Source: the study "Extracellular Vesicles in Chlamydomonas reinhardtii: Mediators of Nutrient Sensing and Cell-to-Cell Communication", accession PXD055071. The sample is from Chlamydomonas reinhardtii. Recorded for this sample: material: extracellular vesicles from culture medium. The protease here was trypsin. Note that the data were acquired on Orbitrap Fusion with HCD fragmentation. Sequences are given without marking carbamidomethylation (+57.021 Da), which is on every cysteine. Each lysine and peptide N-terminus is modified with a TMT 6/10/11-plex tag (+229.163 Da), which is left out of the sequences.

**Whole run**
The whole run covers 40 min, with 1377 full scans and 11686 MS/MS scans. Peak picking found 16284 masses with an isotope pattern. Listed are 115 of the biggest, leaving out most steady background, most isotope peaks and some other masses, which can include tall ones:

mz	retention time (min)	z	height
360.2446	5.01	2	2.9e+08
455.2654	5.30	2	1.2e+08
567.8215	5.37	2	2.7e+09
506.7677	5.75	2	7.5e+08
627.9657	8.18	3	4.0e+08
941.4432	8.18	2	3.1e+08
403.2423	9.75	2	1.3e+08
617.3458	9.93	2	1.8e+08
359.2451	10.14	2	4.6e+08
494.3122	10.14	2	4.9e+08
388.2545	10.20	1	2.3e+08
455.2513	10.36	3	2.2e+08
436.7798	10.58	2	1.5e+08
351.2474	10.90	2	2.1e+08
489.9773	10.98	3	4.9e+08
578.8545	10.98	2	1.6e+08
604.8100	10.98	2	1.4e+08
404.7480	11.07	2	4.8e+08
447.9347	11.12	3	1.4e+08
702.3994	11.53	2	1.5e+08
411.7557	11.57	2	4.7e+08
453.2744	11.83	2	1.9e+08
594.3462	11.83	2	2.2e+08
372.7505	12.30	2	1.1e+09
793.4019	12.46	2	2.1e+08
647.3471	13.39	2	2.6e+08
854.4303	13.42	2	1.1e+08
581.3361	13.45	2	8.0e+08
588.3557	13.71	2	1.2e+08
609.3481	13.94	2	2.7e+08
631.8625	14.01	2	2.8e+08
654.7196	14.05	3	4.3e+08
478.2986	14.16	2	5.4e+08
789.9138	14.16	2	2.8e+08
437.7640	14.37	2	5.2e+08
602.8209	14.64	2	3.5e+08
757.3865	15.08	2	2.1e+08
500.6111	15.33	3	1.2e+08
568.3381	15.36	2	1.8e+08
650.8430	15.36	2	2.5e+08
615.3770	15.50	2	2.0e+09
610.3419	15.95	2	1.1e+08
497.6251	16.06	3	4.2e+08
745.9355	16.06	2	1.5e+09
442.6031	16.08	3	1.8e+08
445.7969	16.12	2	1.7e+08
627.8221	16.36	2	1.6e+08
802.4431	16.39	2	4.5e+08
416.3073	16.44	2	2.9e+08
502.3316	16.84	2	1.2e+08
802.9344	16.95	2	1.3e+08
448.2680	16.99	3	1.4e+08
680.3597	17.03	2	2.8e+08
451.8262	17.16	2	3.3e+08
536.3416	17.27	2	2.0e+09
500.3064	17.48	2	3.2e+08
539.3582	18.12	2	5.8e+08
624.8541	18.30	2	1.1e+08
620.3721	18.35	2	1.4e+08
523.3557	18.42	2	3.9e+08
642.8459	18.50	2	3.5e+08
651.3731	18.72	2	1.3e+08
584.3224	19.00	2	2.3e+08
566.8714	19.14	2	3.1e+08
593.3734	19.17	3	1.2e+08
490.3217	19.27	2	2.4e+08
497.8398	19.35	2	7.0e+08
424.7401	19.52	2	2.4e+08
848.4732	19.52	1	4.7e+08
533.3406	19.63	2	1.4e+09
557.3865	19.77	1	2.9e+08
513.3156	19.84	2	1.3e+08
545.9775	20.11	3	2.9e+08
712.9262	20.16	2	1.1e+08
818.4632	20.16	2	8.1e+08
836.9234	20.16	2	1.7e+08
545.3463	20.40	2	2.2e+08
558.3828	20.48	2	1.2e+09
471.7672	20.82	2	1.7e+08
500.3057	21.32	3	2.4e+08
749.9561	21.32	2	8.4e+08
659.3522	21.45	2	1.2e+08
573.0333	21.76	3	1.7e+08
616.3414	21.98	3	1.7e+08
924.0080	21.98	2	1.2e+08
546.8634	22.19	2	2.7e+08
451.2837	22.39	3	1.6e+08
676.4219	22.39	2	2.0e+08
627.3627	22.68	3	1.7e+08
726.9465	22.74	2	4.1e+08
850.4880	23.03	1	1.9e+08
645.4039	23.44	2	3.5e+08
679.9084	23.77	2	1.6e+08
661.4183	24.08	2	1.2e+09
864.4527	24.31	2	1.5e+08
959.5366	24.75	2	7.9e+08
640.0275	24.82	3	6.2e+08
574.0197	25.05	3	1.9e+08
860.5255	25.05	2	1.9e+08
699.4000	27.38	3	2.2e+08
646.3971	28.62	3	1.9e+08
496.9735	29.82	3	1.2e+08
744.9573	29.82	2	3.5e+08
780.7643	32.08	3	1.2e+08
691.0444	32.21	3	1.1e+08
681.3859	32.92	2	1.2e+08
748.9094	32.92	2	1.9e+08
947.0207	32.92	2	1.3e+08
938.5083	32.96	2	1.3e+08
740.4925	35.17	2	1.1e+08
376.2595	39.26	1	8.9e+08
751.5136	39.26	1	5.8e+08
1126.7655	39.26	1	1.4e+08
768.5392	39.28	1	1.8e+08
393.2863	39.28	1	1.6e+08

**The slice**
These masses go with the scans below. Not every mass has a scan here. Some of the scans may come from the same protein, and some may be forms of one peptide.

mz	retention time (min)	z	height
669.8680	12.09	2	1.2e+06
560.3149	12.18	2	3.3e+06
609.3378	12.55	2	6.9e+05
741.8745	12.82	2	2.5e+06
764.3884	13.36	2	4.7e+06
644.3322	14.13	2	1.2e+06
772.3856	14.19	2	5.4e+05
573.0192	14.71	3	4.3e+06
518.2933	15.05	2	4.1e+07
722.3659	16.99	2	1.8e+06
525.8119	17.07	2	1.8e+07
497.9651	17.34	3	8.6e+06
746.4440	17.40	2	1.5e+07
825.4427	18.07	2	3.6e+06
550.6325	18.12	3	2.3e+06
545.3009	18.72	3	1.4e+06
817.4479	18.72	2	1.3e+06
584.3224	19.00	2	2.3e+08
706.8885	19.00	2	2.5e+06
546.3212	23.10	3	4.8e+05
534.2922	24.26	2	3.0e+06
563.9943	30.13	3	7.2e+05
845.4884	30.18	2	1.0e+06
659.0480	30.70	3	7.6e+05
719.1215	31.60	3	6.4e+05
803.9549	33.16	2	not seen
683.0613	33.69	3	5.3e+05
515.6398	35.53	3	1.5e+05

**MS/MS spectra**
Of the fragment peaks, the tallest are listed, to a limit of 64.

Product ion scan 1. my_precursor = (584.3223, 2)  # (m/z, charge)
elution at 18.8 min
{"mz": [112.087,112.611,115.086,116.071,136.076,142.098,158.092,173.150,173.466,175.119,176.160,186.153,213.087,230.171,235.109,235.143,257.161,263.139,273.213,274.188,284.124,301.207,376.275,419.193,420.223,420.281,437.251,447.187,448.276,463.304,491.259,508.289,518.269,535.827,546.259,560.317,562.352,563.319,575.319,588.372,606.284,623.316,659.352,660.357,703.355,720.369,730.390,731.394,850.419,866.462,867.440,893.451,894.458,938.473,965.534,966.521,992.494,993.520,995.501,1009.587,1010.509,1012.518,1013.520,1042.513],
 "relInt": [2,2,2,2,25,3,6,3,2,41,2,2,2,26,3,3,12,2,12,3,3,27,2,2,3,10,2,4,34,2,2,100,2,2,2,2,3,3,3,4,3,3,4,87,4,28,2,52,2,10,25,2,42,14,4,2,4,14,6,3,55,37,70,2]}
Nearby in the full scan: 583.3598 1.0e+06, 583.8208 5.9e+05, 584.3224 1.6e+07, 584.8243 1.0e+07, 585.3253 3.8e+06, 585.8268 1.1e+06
Marked peaks: imm. R-NH3 = 112.087; imm. Y = 136.076; y1-NH3 = 158.092; y1 = 175.119; int. PD = 213.087; tag ion = 230.171; int. AY = 235.109; int. YV-CO = 235.143; y2-NH3 = 257.161; int. YV = 263.139; a1 = 273.213; y2 = 274.188; int. PDA = 284.124; b1 = 301.207; y3-NH3 = 420.223; a2 = 420.281; y3 = 437.251; int. PDAY = 447.187; b2 = 448.276; y4-NH3 = 491.259; y4 = 508.289; int. PDAYV = 546.259; prec-H2O^2 = 575.319; y5-NH3 = 606.284; y5 = 623.316; b4 = 660.357; y6 = 720.369; b5 = 731.394; y7-NH3 = 850.419; a6 = 866.462; y7 = 867.440; b6 = 894.458; a7 = 965.534; b7 = 993.520
Possible identities: {"AFPDAYVR": "99%"}
Protein: Ribulose bisphosphate carboxylase small subunit, chloroplastic 1 (RBCS1, P00873) (or a close relative)

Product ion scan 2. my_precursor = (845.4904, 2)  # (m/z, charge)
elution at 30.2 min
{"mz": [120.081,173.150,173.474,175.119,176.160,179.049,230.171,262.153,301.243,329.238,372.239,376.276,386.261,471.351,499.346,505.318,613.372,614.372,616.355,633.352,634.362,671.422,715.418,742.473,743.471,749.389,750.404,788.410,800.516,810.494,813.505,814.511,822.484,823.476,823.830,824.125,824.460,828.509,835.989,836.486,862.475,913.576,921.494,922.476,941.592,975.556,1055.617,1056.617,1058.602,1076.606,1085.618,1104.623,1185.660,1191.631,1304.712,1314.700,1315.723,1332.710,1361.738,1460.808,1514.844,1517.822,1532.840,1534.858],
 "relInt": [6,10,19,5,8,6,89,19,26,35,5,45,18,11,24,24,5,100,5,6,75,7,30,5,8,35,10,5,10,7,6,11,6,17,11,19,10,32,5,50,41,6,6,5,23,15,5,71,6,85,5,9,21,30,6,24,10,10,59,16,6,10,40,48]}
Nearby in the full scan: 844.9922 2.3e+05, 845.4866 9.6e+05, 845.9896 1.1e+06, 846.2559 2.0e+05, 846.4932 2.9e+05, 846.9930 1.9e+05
Marked peaks: tag ion = 230.171; a1 = 301.243; b1 = 329.238; y1 = 376.276; b2 = 386.261; a3 = 471.351; b3 = 499.346; y2 = 505.318; b4 = 614.372; y3-H2O = 616.355; y3 = 634.362; b5 = 715.418; y4 = 749.389; b6-H2O = 810.494; b6 = 828.509; prec-H2O^2 = 836.486; y5 = 862.475; b7 = 941.592; y6 = 975.556; b8 = 1056.617; y7-H2O = 1058.602; y7 = 1076.606; b9 = 1185.660; y8 = 1191.631; y9 = 1304.712; b10 = 1314.700; y10 = 1361.738
Possible identities: {"VGLDTILDEEK": "99%"}
Protein: Pyruvate kinase (CHLRE_05g234700v5, A0A2K3DST4)

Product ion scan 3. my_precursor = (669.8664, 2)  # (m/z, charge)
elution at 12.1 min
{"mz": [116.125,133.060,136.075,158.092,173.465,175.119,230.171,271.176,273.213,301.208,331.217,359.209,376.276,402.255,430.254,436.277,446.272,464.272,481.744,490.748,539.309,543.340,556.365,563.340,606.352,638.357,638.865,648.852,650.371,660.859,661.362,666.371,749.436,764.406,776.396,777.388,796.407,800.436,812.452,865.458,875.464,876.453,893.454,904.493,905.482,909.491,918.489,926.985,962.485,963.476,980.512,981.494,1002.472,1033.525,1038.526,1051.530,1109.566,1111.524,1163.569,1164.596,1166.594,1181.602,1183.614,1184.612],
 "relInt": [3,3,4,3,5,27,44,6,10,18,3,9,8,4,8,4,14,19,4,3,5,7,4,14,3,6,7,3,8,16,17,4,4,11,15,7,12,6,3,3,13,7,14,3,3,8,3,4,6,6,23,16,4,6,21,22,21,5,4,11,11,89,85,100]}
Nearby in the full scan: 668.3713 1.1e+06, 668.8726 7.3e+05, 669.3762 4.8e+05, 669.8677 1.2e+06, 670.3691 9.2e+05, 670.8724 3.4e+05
Marked peaks: imm. Y = 136.075; y1-NH3 = 158.092; y1 = 175.119; tag ion = 230.171; y2-NH3 = 271.176; a1 = 273.213; b1 = 301.208; a2 = 436.277; y4 = 446.272; b2 = 464.272; b3 = 563.340; b4 = 650.371; prec-H2O^2 = 660.859; prec-NH3^2 = 661.362; b5 = 764.406; y7 = 776.396; a6 = 865.458; y8 = 875.464; b6 = 893.454; b7-H2O = 962.485; b7-NH3 = 963.476; b8-H2O = 1033.525; y9 = 1038.526; b8 = 1051.530; b9 = 1164.596
Possible identities: {"AYVSNESAIR": "99%"}
Protein: Ribulose bisphosphate carboxylase small subunit, chloroplastic 1 (RBCS1, P00873) (or a close relative)

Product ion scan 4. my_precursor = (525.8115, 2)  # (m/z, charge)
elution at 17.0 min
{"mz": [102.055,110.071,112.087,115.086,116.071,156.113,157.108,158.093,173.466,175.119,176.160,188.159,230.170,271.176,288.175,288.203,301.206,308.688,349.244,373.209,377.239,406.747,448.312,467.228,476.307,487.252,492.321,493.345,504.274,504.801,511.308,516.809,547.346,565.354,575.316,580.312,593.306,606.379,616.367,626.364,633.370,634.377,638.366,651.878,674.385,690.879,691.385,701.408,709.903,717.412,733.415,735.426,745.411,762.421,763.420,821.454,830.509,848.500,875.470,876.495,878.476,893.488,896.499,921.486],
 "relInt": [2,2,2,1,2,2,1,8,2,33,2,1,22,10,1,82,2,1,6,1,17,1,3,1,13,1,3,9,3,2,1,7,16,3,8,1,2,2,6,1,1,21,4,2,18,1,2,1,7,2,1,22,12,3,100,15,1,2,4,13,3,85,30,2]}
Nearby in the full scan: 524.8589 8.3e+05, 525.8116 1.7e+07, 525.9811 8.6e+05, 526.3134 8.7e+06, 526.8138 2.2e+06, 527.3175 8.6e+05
Marked peaks: imm. E = 102.055; imm. R-NH3 = 112.087; y1-H2O = 157.108; y1-NH3 = 158.093; y1 = 175.119; tag ion = 230.170; y2-NH3 = 271.176; y2 = 288.203; a1 = 349.244; b1 = 377.239; a2 = 448.312; b2 = 476.307; y4-NH3 = 487.252; y4 = 504.274; prec-H2O^2 = 516.809; b3 = 547.346; y5 = 575.316; a4 = 606.379; b4-H2O = 616.367; b4 = 634.377; y6 = 674.385; a5 = 735.426; b5-H2O = 745.411; b5 = 763.420; b6 = 876.495
Possible identities: {"FVASEIR": "99%"}
Protein: Transmembrane 9 superfamily member (CHLRE_10g439850v5, A8IIL1)

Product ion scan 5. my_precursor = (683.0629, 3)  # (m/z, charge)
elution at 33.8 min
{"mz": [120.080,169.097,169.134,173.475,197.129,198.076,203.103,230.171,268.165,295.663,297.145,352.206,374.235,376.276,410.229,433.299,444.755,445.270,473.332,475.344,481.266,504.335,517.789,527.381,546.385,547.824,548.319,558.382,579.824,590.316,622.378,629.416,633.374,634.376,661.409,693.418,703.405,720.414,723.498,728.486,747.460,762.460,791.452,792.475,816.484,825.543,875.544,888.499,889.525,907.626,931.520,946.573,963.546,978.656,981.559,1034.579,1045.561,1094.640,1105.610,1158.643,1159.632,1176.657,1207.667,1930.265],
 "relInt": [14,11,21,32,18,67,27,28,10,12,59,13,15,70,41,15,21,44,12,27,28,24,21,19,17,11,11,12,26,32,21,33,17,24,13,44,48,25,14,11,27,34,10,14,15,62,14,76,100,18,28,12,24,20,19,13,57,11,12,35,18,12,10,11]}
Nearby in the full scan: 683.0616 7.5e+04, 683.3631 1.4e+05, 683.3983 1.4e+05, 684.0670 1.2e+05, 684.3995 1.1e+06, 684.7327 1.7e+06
Marked peaks: tag ion = 230.171; int. PVA = 268.165; y1 = 376.276; y6^2 = 445.270; y2 = 475.344; y3-CH4SO = 558.382; b3 = 590.316; y3 = 622.378; y4-CH4SO = 629.416; y4 = 693.418; b4 = 703.405; y5-CH4SO = 728.486; y5 = 792.475; b5 = 816.484; y6-CH4SO = 825.543; y6 = 889.525; b6 = 931.520; b7-CH4SO = 981.559; b7 = 1045.561; b8-CH4SO = 1094.640; b8 = 1158.643
Possible identities: {"VNM[Oxidation]ILDNLPVAM[Oxidation]VK": "99%"}
Protein: Transmembrane 9 superfamily member (CHLRE_10g439850v5, A8IIL1)

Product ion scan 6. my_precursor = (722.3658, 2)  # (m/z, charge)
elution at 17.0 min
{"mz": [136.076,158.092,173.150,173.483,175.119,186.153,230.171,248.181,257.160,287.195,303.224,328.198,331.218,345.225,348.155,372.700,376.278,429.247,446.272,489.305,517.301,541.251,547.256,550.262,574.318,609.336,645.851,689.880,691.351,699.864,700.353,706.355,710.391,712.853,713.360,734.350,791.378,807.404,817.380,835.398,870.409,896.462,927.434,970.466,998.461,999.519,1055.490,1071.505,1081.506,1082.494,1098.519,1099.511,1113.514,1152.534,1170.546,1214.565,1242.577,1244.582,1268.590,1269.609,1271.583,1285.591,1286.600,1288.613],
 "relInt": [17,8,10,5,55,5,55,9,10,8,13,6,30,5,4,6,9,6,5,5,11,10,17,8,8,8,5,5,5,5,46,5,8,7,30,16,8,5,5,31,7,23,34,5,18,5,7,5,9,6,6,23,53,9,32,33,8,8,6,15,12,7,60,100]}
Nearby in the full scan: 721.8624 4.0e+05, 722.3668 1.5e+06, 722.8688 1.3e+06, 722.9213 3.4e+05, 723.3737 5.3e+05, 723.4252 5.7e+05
Marked peaks: imm. Y = 136.076; y1-NH3 = 158.092; y1 = 175.119; tag ion = 230.171; y2-NH3 = 257.160; a1 = 303.224; y3-NH3 = 328.198; b1 = 331.218; y3 = 345.225; y4-NH3 = 429.247; y4 = 446.272; a2 = 489.305; b2 = 517.301; b3 = 574.318; y5 = 609.336; a4 = 706.355; prec-H2O^2 = 713.360; b4 = 734.350; a5 = 807.404; b5-H2O = 817.380; b5 = 835.398; y7 = 870.409; y8 = 927.434; a6 = 970.466; b6 = 998.461; b7-H2O = 1081.506; b7 = 1099.511; y9 = 1113.514; b8-H2O = 1152.534; b8 = 1170.546; b9 = 1269.609
Possible identities: {"TWGCTYTAVR": "99%"}
Protein: Calcium-transporting ATPase (CHLRE_12g505350v5, A0A2K3D2Z5)

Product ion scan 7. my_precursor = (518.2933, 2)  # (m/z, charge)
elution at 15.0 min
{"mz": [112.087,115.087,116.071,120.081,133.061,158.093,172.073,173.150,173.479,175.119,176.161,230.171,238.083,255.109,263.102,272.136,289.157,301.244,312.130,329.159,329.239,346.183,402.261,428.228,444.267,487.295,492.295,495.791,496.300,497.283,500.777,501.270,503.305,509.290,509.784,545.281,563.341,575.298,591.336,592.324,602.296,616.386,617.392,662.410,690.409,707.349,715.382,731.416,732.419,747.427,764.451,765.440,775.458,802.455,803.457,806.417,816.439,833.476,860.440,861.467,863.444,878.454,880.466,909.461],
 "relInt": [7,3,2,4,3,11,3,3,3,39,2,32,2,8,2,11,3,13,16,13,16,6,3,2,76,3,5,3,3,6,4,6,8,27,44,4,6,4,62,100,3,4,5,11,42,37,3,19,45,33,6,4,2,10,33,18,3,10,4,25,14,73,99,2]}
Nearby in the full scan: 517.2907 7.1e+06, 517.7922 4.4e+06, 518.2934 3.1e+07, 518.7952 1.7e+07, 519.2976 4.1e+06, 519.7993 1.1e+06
Marked peaks: imm. R-NH3 = 112.087; imm. F = 120.081; y1-NH3 = 158.093; int. GN = 172.073; y1 = 175.119; tag ion = 230.171; int. DF = 263.102; y2-NH3 = 272.136; a1 = 301.244; y3-NH3 = 329.159; b1 = 329.239; y3 = 346.183; y4-NH3 = 428.228; b2 = 444.267; prec-H2O^2 = 509.290; prec-NH3^2 = 509.784; a3 = 563.341; y5-NH3 = 575.298; b3 = 591.336; y5 = 592.324; a4 = 662.410; b4 = 690.409; y6 = 707.349; b5 = 747.427; a6 = 833.476; b6 = 861.467
Possible identities: {"VDFVGNR": "99%"}
Protein: Calcium-transporting ATPase (CHLRE_12g505350v5, A0A2K3D2Z5)
Further peaks fit a co-eluting peptide: EADGIFR (2+), giving y4 = 492.295; b3 = 545.281; b4 = 602.296; b5 = 715.382

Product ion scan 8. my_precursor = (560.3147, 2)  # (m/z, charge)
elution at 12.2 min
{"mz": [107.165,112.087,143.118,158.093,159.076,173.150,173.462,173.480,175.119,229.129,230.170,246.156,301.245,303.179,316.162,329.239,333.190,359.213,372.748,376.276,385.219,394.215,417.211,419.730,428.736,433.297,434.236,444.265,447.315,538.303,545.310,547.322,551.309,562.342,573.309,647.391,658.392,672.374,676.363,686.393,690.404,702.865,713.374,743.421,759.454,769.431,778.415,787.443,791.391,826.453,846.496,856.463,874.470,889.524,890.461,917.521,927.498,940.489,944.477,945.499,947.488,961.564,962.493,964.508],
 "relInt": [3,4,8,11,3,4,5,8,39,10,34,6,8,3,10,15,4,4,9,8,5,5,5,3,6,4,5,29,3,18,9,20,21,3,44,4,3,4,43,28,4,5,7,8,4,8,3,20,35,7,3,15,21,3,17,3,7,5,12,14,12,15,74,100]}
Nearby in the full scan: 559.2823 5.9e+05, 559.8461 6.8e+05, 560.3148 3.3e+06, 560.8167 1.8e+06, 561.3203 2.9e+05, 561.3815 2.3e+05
Marked peaks: imm. R-NH3 = 112.087; y1-NH3 = 158.093; int. SA = 159.076; y1 = 175.119; y2-NH3 = 229.129; tag ion = 230.170; y2 = 246.156; a1 = 301.245; y3-NH3 = 316.162; b1 = 329.239; y3 = 333.190; y4-NH3 = 417.211; y4 = 434.236; b2 = 444.265; a3 = 545.310; y5 = 547.322; prec-H2O^2 = 551.309; b3 = 573.309; y6 = 676.363; b4 = 686.393; b5-H2O = 769.431; b5 = 787.443; y7 = 791.391; b6-H2O = 856.463; b6 = 874.470; b7-H2O = 927.498
Possible identities: {"VDEITSAR": "99%"}
Protein: Pyruvate kinase (CHLRE_05g234700v5, A0A2K3DST4)

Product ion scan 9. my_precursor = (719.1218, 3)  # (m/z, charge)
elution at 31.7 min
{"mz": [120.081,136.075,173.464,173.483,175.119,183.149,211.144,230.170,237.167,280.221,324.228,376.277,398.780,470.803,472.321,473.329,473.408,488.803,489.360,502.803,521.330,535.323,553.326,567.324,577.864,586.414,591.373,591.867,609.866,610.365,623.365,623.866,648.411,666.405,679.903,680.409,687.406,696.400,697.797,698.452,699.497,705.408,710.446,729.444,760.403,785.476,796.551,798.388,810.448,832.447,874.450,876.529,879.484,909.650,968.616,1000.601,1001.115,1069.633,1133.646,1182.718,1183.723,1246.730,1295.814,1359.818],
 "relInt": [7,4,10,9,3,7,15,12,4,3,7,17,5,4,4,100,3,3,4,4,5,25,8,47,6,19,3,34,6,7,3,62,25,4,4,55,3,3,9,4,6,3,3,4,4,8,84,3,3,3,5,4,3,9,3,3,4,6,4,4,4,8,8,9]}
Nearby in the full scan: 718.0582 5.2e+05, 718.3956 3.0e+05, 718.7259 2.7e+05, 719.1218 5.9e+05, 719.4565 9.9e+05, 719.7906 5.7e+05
Marked peaks: int. LP-CO = 183.149; int. LP = 211.144; tag ion = 230.170; y2^2 = 237.167; int. LLP = 324.228; y1 = 376.277; y5^2 = 398.780; y2 = 473.329; b5^2 = 502.803; b6^2 = 567.324; y3 = 586.414; b7^2 = 623.866; b8^2 = 680.409; y4 = 699.497; b10^2 = 785.476; y5 = 796.551; b4 = 876.529; b6 = 1133.646; b7 = 1246.730; b8-CH4SO = 1295.814; b8 = 1359.818
Possible identities: {"KM[Oxidation]AAQELLPLLPK": "99%"}
Protein: Calcium-transporting ATPase (CHLRE_12g505350v5, A0A2K3D2Z5)

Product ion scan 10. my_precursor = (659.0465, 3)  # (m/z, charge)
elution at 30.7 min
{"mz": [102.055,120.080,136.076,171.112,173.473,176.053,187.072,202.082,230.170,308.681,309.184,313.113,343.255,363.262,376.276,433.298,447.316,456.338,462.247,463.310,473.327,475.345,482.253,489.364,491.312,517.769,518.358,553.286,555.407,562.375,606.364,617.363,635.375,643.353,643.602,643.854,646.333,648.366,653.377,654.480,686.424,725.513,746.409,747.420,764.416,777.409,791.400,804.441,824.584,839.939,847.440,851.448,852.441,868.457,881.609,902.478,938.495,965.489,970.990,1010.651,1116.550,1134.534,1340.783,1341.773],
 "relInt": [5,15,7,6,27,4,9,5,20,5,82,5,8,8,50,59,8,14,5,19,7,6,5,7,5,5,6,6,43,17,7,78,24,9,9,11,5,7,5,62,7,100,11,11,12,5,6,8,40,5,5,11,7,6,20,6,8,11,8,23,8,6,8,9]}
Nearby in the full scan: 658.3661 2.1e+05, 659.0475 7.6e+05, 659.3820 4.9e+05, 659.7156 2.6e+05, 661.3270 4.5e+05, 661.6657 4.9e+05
Marked peaks: imm. E = 102.055; int. VA = 171.112; int. GE = 187.072; int. NS = 202.082; tag ion = 230.170; b1 = 343.255; y1 = 376.276; y2 = 433.298; b2 = 456.338; b3 = 555.407; y3-H2O = 617.363; y3 = 635.375; prec-NH3^3 = 653.377; b4 = 654.480; b5 = 725.513; y4-H2O = 746.409; y4 = 764.416; b6 = 824.584; y5 = 851.448; b7 = 881.609; y6 = 965.489; b8 = 1010.651; y8-NH3 = 1134.534; b11 = 1340.783
Possible identities: {"LLVVAVGENSEW[Oxidation]GK": "90%"}
Protein: Calcium-transporting ATPase (CHLRE_12g505350v5, A0A2K3D2Z5)

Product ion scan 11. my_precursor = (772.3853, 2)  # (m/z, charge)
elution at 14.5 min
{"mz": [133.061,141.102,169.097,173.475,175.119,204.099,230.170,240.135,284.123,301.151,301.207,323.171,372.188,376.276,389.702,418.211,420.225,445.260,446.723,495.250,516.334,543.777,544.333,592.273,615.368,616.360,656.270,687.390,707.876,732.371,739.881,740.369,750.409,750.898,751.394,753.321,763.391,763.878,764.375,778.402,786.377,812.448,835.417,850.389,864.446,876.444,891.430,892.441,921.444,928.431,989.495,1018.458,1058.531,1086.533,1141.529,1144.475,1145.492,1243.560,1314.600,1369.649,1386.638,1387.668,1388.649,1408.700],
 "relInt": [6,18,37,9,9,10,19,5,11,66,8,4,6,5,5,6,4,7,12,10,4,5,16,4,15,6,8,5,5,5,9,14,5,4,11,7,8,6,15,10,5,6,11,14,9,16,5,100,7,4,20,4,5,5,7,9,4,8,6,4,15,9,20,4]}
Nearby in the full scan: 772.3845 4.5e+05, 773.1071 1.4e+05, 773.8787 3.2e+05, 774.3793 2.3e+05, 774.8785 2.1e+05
Marked peaks: y1 = 175.119; tag ion = 230.170; b1 = 301.207; b4 = 616.360; b5 = 687.390; prec-H2O^2 = 763.391; prec-NH3^2 = 763.878; b7 = 921.444; y8 = 928.431; b9 = 1141.529; y10 = 1144.475; y11 = 1243.560; b11 = 1369.649
Possible identities: {"AVSEAM[Dioxidation]AYGVER": "40%"}
Protein: Pyruvate kinase (CHLRE_05g234700v5, A0A2K3DST4), if the peptide is right

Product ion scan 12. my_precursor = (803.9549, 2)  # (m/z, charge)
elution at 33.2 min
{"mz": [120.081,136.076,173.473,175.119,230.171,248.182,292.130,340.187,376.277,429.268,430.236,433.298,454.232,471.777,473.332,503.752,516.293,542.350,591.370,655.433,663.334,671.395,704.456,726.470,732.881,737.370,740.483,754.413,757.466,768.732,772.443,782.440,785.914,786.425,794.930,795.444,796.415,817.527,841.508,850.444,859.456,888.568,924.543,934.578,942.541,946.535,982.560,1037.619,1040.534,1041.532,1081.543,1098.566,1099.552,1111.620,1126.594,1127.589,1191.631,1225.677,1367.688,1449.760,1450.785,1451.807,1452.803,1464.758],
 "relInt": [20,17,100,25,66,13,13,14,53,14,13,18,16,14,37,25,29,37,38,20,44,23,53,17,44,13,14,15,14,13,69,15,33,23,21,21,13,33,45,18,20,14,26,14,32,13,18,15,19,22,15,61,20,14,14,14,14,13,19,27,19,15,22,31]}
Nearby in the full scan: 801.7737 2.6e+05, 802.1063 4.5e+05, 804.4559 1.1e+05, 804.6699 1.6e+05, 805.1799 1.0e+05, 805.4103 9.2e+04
Marked peaks: imm. Y = 136.076; y1 = 175.119; tag ion = 230.171; b5 = 737.370; y6 = 757.466; prec-NH3^2 = 795.444; b6 = 850.444; b9 = 1191.631
Possible identities: {"AGSEYLVELLQR": "90%"}
Protein: Vacuolar protein sorting-associated protein 51 homolog (CHLRE_09g404650v5, A0A2K3DCK6)

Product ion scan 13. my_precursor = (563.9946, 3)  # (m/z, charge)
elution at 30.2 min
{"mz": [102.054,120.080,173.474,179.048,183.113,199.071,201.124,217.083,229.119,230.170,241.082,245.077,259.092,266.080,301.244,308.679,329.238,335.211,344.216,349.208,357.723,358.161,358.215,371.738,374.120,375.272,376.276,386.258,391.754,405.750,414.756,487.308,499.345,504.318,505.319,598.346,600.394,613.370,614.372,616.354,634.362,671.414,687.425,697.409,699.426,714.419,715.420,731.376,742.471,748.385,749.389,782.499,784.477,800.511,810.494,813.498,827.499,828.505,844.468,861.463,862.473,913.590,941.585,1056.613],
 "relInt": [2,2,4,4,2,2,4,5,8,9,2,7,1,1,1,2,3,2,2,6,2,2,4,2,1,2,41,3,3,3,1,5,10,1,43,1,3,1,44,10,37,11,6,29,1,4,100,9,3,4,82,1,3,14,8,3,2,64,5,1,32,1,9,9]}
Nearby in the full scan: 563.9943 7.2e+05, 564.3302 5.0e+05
Same neutral mass as scan 2, in a different charge state and at about the same time. Recurring here: scan 2's b6, b7, b8, y1, y2, y3, y4 and y5.
Marked peaks: imm. E = 102.054; int. DT-H2O = 199.071; int. LD-CO = 201.124; int. DT = 217.083; int. LD = 229.119; tag ion = 230.170; int. EE-H2O = 241.082; int. DE = 245.077; int. EE = 259.092; a1 = 301.244; y3-H2O^2 = 308.679; b1 = 329.238; int. LDE = 358.161; int. DEE = 374.120; y1 = 376.276; b2 = 386.258; y2-H2O = 487.308; b3 = 499.345; y2 = 505.319; b4 = 614.372; y3-H2O = 616.354; y3 = 634.362; a5 = 687.425; b5-H2O = 697.409; b5 = 715.420; y4-H2O = 731.376; y4 = 749.389; a6 = 800.511; b6-H2O = 810.494; b6 = 828.505; y5-H2O = 844.468; y5 = 862.473; a7 = 913.590; b7 = 941.585; b8 = 1056.613
Possible identities: {"VGLDTILDEEK": "99%"}
Protein: Pyruvate kinase (CHLRE_05g234700v5, A0A2K3DST4)

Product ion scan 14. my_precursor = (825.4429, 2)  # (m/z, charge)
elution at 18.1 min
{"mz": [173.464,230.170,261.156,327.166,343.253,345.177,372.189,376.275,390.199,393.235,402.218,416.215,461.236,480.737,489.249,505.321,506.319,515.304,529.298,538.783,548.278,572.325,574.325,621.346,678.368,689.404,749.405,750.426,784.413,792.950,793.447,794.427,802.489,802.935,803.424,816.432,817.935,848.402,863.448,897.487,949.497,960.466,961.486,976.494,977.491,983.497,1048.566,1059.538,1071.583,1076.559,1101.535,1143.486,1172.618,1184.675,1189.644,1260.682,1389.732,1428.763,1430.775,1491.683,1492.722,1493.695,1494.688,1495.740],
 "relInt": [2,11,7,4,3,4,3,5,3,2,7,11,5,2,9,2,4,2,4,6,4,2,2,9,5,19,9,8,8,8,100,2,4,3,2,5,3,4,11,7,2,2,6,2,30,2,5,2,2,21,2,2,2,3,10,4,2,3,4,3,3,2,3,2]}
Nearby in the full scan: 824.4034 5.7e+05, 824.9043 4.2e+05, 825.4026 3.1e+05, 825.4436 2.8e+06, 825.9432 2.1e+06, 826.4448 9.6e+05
Marked peaks: tag ion = 230.170; y1 = 376.275; y5-NH3^2 = 393.235; b2 = 402.218; y2 = 505.321; b3 = 515.304; b4 = 572.325; y4 = 689.404; prec-CH4SO^2 = 793.447; y5 = 802.489; b6 = 848.402; b7-CH4SO = 897.487; b7 = 961.486; y8-CH4SO = 1071.583; y9-CH4SO = 1184.675
Possible identities: {"GDLGM[Oxidation]EIPSEK": "90%"}
Protein: Pyruvate kinase (CHLRE_05g234700v5, A0A2K3DST4)

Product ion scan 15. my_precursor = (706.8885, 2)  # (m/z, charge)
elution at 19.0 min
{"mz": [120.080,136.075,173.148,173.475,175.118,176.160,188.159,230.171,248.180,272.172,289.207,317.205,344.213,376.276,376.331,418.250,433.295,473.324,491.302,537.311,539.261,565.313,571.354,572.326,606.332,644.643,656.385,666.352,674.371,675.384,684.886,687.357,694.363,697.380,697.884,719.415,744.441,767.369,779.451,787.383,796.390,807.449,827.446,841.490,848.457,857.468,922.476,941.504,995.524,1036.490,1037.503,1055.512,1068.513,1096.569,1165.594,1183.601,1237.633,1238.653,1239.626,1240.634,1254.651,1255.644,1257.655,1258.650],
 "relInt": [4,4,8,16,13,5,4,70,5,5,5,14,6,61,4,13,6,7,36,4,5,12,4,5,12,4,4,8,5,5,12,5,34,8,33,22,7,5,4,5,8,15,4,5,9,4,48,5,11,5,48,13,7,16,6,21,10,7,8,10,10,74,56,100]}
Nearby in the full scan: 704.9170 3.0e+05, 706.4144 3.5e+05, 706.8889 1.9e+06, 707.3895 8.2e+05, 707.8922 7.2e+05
Marked peaks: imm. F = 120.080; tag ion = 230.171; a1 = 289.207; b1 = 317.205; y1 = 376.276; b2 = 418.250; y2 = 491.302; b3 = 565.313; y3 = 606.332; b4 = 694.363; prec-H2O^2 = 697.884; y4 = 719.415; a5 = 779.451; b5 = 807.449; y5 = 848.457; b6 = 922.476; y6 = 995.524; b7 = 1037.503; y7 = 1096.569
Possible identities: {"STFEIDDK": "99%"}
Protein: Mitogen-activated protein kinase (CHLRE_12g508900v5, A8IKD6)

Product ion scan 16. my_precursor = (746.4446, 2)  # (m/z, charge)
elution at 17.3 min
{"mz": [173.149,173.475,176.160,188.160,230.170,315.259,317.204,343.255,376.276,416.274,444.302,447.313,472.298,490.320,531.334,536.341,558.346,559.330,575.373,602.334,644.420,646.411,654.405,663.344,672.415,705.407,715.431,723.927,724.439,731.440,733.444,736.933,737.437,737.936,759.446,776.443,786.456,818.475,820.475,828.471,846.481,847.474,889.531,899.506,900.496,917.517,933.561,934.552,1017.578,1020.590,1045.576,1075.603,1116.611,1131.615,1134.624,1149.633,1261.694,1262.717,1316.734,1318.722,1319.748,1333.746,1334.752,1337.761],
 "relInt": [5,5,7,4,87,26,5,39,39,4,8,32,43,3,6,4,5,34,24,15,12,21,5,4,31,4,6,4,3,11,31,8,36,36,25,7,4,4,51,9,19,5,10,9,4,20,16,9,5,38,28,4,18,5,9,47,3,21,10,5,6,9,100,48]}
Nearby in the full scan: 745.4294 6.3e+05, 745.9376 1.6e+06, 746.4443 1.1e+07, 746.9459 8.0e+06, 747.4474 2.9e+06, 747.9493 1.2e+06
Marked peaks: tag ion = 230.170; a1 = 315.259; b1 = 343.255; y1 = 376.276; a2 = 444.302; y2 = 447.313; b2 = 472.298; a3 = 531.334; y3-NH3 = 558.346; b3 = 559.330; y3 = 575.373; a4 = 644.420; y4 = 646.411; b4-H2O = 654.405; b4 = 672.415; y5-H2O = 715.431; y5 = 733.444; prec-H2O^2 = 737.437; prec-NH3^2 = 737.936; b5 = 759.446; y6 = 820.475; b6-H2O = 828.471; b6 = 846.481; b7-H2O = 899.506; b7 = 917.517; y7 = 933.561; a8 = 1017.578; y8 = 1020.590; b8 = 1045.576; b9 = 1116.611; y9-H2O = 1131.615; y9 = 1149.633
Possible identities: {"IESLSSAQAK": "99%"}
Protein: Transmembrane 9 superfamily member (CHLRE_10g439850v5, A8IIL1)
Further peaks fit a co-eluting peptide: SVADLANTNK (2+), giving b2 = 416.274; y2 = 490.320; b4 = 602.334; y4 = 705.407; y5 = 776.443; b6 = 786.456; y6 = 889.531; b7 = 900.496; y8 = 1075.603

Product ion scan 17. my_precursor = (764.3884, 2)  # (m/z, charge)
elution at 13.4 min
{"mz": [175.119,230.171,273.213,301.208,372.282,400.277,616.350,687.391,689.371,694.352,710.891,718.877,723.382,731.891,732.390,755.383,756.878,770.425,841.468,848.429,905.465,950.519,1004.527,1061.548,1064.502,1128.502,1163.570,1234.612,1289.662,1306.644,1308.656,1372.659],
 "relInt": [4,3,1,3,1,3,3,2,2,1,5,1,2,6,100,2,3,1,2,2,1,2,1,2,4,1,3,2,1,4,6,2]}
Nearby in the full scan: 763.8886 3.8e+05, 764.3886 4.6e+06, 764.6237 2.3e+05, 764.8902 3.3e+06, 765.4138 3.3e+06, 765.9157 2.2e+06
Marked peaks: y1 = 175.119; tag ion = 230.171; a1 = 273.213; b1 = 301.208; a2 = 372.282; b2 = 400.277; b4 = 616.350; b5 = 687.391; y6 = 694.352; prec-CH4SO^2 = 732.390; prec-H2O^2 = 755.383; b6-CH4SO = 770.425; b7-CH4SO = 841.468; y8-CH4SO = 848.429; b7 = 905.465; b8-CH4SO = 1004.527; b9-CH4SO = 1061.548; y10-CH4SO = 1064.502; y10 = 1128.502; y11-CH4SO = 1163.570; b11-CH4SO = 1289.662
Possible identities: {"AVSEAM[Oxidation]AYGVER": "90%"}
Protein: Pyruvate kinase (CHLRE_05g234700v5, A0A2K3DST4)

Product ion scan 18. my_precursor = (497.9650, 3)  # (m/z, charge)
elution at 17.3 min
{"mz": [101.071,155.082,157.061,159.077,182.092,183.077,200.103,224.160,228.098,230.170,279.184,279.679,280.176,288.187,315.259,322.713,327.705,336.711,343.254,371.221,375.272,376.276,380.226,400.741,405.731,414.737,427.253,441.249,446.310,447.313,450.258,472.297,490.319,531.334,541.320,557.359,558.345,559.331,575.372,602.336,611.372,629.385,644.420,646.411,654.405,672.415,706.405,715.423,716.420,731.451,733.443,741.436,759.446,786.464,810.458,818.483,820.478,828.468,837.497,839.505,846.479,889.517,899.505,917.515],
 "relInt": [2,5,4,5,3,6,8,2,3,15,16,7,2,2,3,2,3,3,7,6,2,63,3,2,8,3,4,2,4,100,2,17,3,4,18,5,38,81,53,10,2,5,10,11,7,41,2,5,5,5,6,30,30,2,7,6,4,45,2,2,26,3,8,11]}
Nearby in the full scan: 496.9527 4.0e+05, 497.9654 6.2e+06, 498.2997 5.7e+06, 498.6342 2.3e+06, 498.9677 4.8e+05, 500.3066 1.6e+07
Same neutral mass as scan 16, at another charge and at about the same time. Shared peaks include that scan's b6, b7, y1, y2, y3, y4, y5 and y6.
Marked peaks: imm. Q = 101.071; int. SA = 159.077; int. AQ = 200.103; y2^2 = 224.160; tag ion = 230.170; y3-NH3^2 = 279.679; y3^2 = 288.187; a1 = 315.259; b1 = 343.254; y1 = 376.276; y2 = 447.313; b2 = 472.297; a3 = 531.334; b3-H2O = 541.320; y3-H2O = 557.359; y3-NH3 = 558.345; b3 = 559.331; y3 = 575.372; y4-NH3 = 629.385; a4 = 644.420; y4 = 646.411; b4-H2O = 654.405; b4 = 672.415; y5-NH3 = 716.420; a5 = 731.451; y5 = 733.443; b5-H2O = 741.436; b5 = 759.446; a6 = 818.483; y6 = 820.478; b6-H2O = 828.468; b6 = 846.479; a7 = 889.517; b7-H2O = 899.505; b7 = 917.515
Possible identities: {"IESLSSAQAK": "99%"}
Protein: Transmembrane 9 superfamily member (CHLRE_10g439850v5, A8IIL1)

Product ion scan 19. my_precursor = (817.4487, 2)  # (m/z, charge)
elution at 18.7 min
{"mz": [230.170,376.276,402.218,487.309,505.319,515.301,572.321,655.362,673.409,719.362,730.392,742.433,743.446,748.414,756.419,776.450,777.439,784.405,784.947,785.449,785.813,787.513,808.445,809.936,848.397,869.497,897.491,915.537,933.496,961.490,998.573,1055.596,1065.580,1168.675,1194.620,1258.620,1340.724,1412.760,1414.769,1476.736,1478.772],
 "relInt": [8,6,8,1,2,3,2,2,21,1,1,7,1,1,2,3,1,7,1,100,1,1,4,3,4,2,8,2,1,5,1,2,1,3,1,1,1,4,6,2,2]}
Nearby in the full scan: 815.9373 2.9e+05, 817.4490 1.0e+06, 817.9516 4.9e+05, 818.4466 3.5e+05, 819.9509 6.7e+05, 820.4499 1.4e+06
Marked peaks: tag ion = 230.170; y1 = 376.276; b2 = 402.218; a3 = 487.309; y2 = 505.319; b3 = 515.301; b4 = 572.321; b5-CH4SO = 655.362; y4 = 673.409; b5 = 719.362; b6-CH4SO = 784.405; prec-CH4SO^2 = 785.449; prec-H2O^2 = 808.445; b6 = 848.397; b7-CH4SO = 897.491; y6 = 915.537; a7 = 933.496; b7 = 961.490; y7-CH4SO = 998.573; y8-CH4SO = 1055.596; b9-CH4SO = 1065.580; y9-CH4SO = 1168.675; b10-CH4SO = 1194.620; b10 = 1258.620
Possible identities: {"GDLGM[Oxidation]EIPAEK": "99%"}
Protein: Pyruvate kinase (CHLRE_05g234700v5, A0A2K3DST4)

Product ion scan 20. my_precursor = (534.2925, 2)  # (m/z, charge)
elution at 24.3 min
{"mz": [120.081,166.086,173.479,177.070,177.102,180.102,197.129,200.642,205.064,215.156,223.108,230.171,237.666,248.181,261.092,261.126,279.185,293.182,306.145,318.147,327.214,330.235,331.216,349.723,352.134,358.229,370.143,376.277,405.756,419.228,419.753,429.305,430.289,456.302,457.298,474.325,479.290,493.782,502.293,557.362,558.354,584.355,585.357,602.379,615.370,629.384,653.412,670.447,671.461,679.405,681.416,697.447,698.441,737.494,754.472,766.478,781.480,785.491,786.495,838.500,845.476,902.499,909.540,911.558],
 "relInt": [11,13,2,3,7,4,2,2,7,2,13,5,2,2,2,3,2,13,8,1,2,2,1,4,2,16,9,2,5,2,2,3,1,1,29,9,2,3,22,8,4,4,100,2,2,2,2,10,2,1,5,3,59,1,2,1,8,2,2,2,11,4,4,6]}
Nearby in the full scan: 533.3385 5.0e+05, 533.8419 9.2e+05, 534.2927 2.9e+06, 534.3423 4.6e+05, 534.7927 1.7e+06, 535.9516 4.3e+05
Marked peaks: imm. F = 120.081; y1 = 166.086; int. M[Oxidation]G-CO = 177.070; int. M[Oxidation]G = 205.064; y2 = 223.108; tag ion = 230.171; int. IM[Oxidation] = 261.126; y3-CH4SO = 306.145; int. IM[Oxidation]G = 318.147; a1 = 330.235; y3-H2O = 352.134; b1 = 358.229; y3 = 370.143; y4-CH4SO = 419.228; a2 = 429.305; b2 = 457.298; prec-CH4SO^2 = 502.293; a3 = 557.362; b3 = 585.357; a4 = 670.447; b4-NH3 = 681.416; b4 = 698.441; b5-CH4SO = 781.480; b6-CH4SO = 838.500; b5 = 845.476; b6 = 902.499
Possible identities: {"QVQIM[Oxidation]GF": "99%"}
Protein: Ribulose bisphosphate carboxylase small subunit, chloroplastic 1 (RBCS1, P00873) (or a close relative)

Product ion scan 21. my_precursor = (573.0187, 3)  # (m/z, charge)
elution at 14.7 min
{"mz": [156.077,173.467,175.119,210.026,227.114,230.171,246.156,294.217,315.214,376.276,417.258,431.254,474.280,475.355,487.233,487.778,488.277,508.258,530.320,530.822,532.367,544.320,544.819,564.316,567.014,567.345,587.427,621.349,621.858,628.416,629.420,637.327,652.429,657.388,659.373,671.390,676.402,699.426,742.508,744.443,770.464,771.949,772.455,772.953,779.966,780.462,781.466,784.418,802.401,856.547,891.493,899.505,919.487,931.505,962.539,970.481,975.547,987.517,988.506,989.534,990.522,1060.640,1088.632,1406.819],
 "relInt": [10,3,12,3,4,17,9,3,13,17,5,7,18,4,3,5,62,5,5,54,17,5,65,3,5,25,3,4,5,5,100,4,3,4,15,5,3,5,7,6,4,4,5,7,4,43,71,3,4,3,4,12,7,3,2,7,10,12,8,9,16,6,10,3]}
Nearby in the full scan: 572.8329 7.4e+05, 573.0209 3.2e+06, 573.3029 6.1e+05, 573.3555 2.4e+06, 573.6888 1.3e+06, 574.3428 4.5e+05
Marked peaks: tag ion = 230.171; b1^2 = 294.217; y4^2 = 315.214; y1 = 376.276; b3^2 = 431.254; b4^2 = 488.277; y3 = 532.367; b5^2 = 544.819; prec-H2O^3 = 567.014; prec-NH3^3 = 567.345; b1 = 587.427; b7^2 = 621.858; y4 = 629.420; b8^2 = 671.390; y5 = 742.508; y6 = 856.547; b4 = 975.547; a5 = 1060.640; b5 = 1088.632
Possible identities: {"KNCNLPGVK": "99%"}
Protein: Pyruvate kinase (CHLRE_05g234700v5, A0A2K3DST4)

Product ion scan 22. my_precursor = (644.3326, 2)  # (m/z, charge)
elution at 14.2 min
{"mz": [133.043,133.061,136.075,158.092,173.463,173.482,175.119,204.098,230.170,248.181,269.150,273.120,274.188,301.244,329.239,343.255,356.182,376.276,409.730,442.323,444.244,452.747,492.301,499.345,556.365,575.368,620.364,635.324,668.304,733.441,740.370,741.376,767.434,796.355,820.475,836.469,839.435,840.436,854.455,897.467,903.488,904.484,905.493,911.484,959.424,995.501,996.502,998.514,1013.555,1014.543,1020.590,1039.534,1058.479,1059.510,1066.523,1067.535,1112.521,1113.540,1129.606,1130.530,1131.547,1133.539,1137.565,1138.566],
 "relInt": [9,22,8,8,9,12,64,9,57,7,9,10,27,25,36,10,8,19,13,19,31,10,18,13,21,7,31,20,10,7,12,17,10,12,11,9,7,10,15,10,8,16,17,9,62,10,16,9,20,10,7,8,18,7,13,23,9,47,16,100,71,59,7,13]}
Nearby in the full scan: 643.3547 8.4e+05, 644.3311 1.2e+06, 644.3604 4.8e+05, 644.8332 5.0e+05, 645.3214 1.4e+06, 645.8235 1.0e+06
Marked peaks: imm. Y = 136.075; y1-NH3 = 158.092; y1 = 175.119; tag ion = 230.170; y2-NH3 = 273.120; a1 = 301.244; b1 = 329.239; b2 = 492.301; b3 = 620.364; prec-H2O^2 = 635.324; y6 = 668.304; b4 = 767.434; y7 = 796.355; b5 = 854.455; b6 = 911.484; y8 = 959.424; b7 = 998.514; b8 = 1113.540
Possible identities: {"VYQFSGSDR": "99%"}
Protein: V-SNARE coiled-coil homology domain-containing protein (CHLRE_12g558250v5, A0A2K3D5P0)

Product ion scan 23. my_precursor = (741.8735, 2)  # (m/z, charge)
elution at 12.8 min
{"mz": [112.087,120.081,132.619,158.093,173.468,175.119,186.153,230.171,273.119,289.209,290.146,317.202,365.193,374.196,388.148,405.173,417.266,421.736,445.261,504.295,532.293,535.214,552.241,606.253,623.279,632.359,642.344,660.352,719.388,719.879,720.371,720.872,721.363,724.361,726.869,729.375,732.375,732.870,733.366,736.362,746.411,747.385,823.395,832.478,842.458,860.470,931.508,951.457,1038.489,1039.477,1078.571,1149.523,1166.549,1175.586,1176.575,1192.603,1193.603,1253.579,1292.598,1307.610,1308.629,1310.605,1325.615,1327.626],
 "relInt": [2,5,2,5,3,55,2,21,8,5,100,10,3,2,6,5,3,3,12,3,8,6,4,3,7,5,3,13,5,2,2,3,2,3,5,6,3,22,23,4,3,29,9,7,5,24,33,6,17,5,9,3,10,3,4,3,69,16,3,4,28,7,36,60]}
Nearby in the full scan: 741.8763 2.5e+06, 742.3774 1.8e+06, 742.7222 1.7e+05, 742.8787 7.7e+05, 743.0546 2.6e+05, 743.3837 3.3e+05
Marked peaks: imm. R-NH3 = 112.087; imm. F = 120.081; y1-NH3 = 158.093; y1 = 175.119; tag ion = 230.171; y2-NH3 = 273.119; a1 = 289.209; y2 = 290.146; b1 = 317.202; y3-NH3 = 388.148; y3 = 405.173; a2 = 417.266; b2 = 445.261; a3 = 504.295; b3 = 532.293; y4-NH3 = 535.214; y4 = 552.241; y5-NH3 = 606.253; y5 = 623.279; a4 = 632.359; b4-H2O = 642.344; b4 = 660.352; a5 = 719.388; b5-H2O = 729.375; prec-H2O^2 = 732.870; prec-NH3^2 = 733.366; y6 = 736.362; b5 = 747.385; y7 = 823.395; a6 = 832.478; b6-H2O = 842.458; b6 = 860.470; b7 = 931.508; y8 = 951.457; y9 = 1038.489; b8 = 1078.571; y10-NH3 = 1149.523; y10 = 1166.549; b9-H2O = 1175.586; b9-NH3 = 1176.575; b9 = 1193.603; b10 = 1308.629
Possible identities: {"SQSQSLAFDDR": "99%"}
Protein: Pyruvate kinase (CHLRE_05g234700v5, A0A2K3DST4)

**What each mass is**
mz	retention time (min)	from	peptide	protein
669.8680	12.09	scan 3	AYVSNESAIR	RBCS1 (or a close relative)
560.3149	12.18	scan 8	VDEITSAR	Pyruvate kinase (A0A2K3DST4)
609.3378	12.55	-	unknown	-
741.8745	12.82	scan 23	SQSQSLAFDDR	Pyruvate kinase (A0A2K3DST4)
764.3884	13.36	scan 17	AVSEAM[Oxidation]AYGVER	Pyruvate kinase (A0A2K3DST4)
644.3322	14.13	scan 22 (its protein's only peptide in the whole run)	VYQFSGSDR	V-SNARE coiled-coil homology domain-containing protein (A0A2K3D5P0) (rests on one peptide)
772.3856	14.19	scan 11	AVSEAM[Dioxidation]AYGVER (only a guess)	Pyruvate kinase (A0A2K3DST4), if the peptide is right
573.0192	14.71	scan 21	KNCNLPGVK	Pyruvate kinase (A0A2K3DST4)
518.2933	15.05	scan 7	VDFVGNR	Calcium-transporting ATPase (A0A2K3D2Z5)
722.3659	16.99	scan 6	TWGCTYTAVR	Calcium-transporting ATPase (A0A2K3D2Z5)
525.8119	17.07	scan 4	FVASEIR	Transmembrane 9 superfamily member (A8IIL1)
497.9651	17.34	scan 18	IESLSSAQAK	Transmembrane 9 superfamily member (A8IIL1)
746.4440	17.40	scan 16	IESLSSAQAK	Transmembrane 9 superfamily member (A8IIL1)
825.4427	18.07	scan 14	GDLGM[Oxidation]EIPSEK	Pyruvate kinase (A0A2K3DST4)
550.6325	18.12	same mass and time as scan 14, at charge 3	GDLGM[Oxidation]EIPSEK	Pyruvate kinase (A0A2K3DST4)
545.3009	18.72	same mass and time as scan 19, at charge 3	GDLGM[Oxidation]EIPAEK	Pyruvate kinase (A0A2K3DST4)
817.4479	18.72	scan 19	GDLGM[Oxidation]EIPAEK	Pyruvate kinase (A0A2K3DST4)
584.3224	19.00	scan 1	AFPDAYVR	RBCS1 (or a close relative)
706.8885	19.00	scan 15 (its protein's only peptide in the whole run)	STFEIDDK	Mitogen-activated protein kinase (A8IKD6) (rests on one peptide)
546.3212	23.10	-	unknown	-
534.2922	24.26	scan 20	QVQIM[Oxidation]GF	RBCS1 (or a close relative)
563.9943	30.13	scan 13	VGLDTILDEEK	Pyruvate kinase (A0A2K3DST4)
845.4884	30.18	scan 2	VGLDTILDEEK	Pyruvate kinase (A0A2K3DST4)
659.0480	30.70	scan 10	LLVVAVGENSEW[Oxidation]GK	Calcium-transporting ATPase (A0A2K3D2Z5)
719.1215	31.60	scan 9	KM[Oxidation]AAQELLPLLPK	Calcium-transporting ATPase (A0A2K3D2Z5)
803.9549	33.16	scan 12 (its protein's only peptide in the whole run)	AGSEYLVELLQR	Vacuolar protein sorting-associated protein 51 homolog (A0A2K3DCK6) (rests on one peptide)
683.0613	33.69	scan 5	VNM[Oxidation]ILDNLPVAM[Oxidation]VK	Transmembrane 9 superfamily member (A8IIL1)
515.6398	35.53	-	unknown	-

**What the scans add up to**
- Scans 1, 3 and 20: 3 peptides of Ribulose bisphosphate carboxylase small subunit, chloroplastic 1 (RBCS1, P00873). These scans cover residues 95-104, 144-151 and 160-166 of its 185 residues. Each could also come from a close relative.
- Scans 2, 8, 13, 14, 17, 19, 21 and 23: 7 peptides of Pyruvate kinase (CHLRE_05g234700v5, A0A2K3DST4). These scans cover residues 68-78, 300-307, 323-331, 414-424, 984-994, 1249-1259 and 1712-1723 of its 2306 residues. Scan 11 may belong here too.
- Scans 4, 5, 16 and 18: 3 peptides of Transmembrane 9 superfamily member (CHLRE_10g439850v5, A8IIL1). These scans cover residues 103-112, 124-137 and 253-259 of its 639 residues.
- Scans 6, 7, 9 and 10: 4 peptides of Calcium-transporting ATPase (CHLRE_12g505350v5, A0A2K3D2Z5). These scans cover residues 245-258, 437-443, 454-463 and 637-649 of its 1127 residues.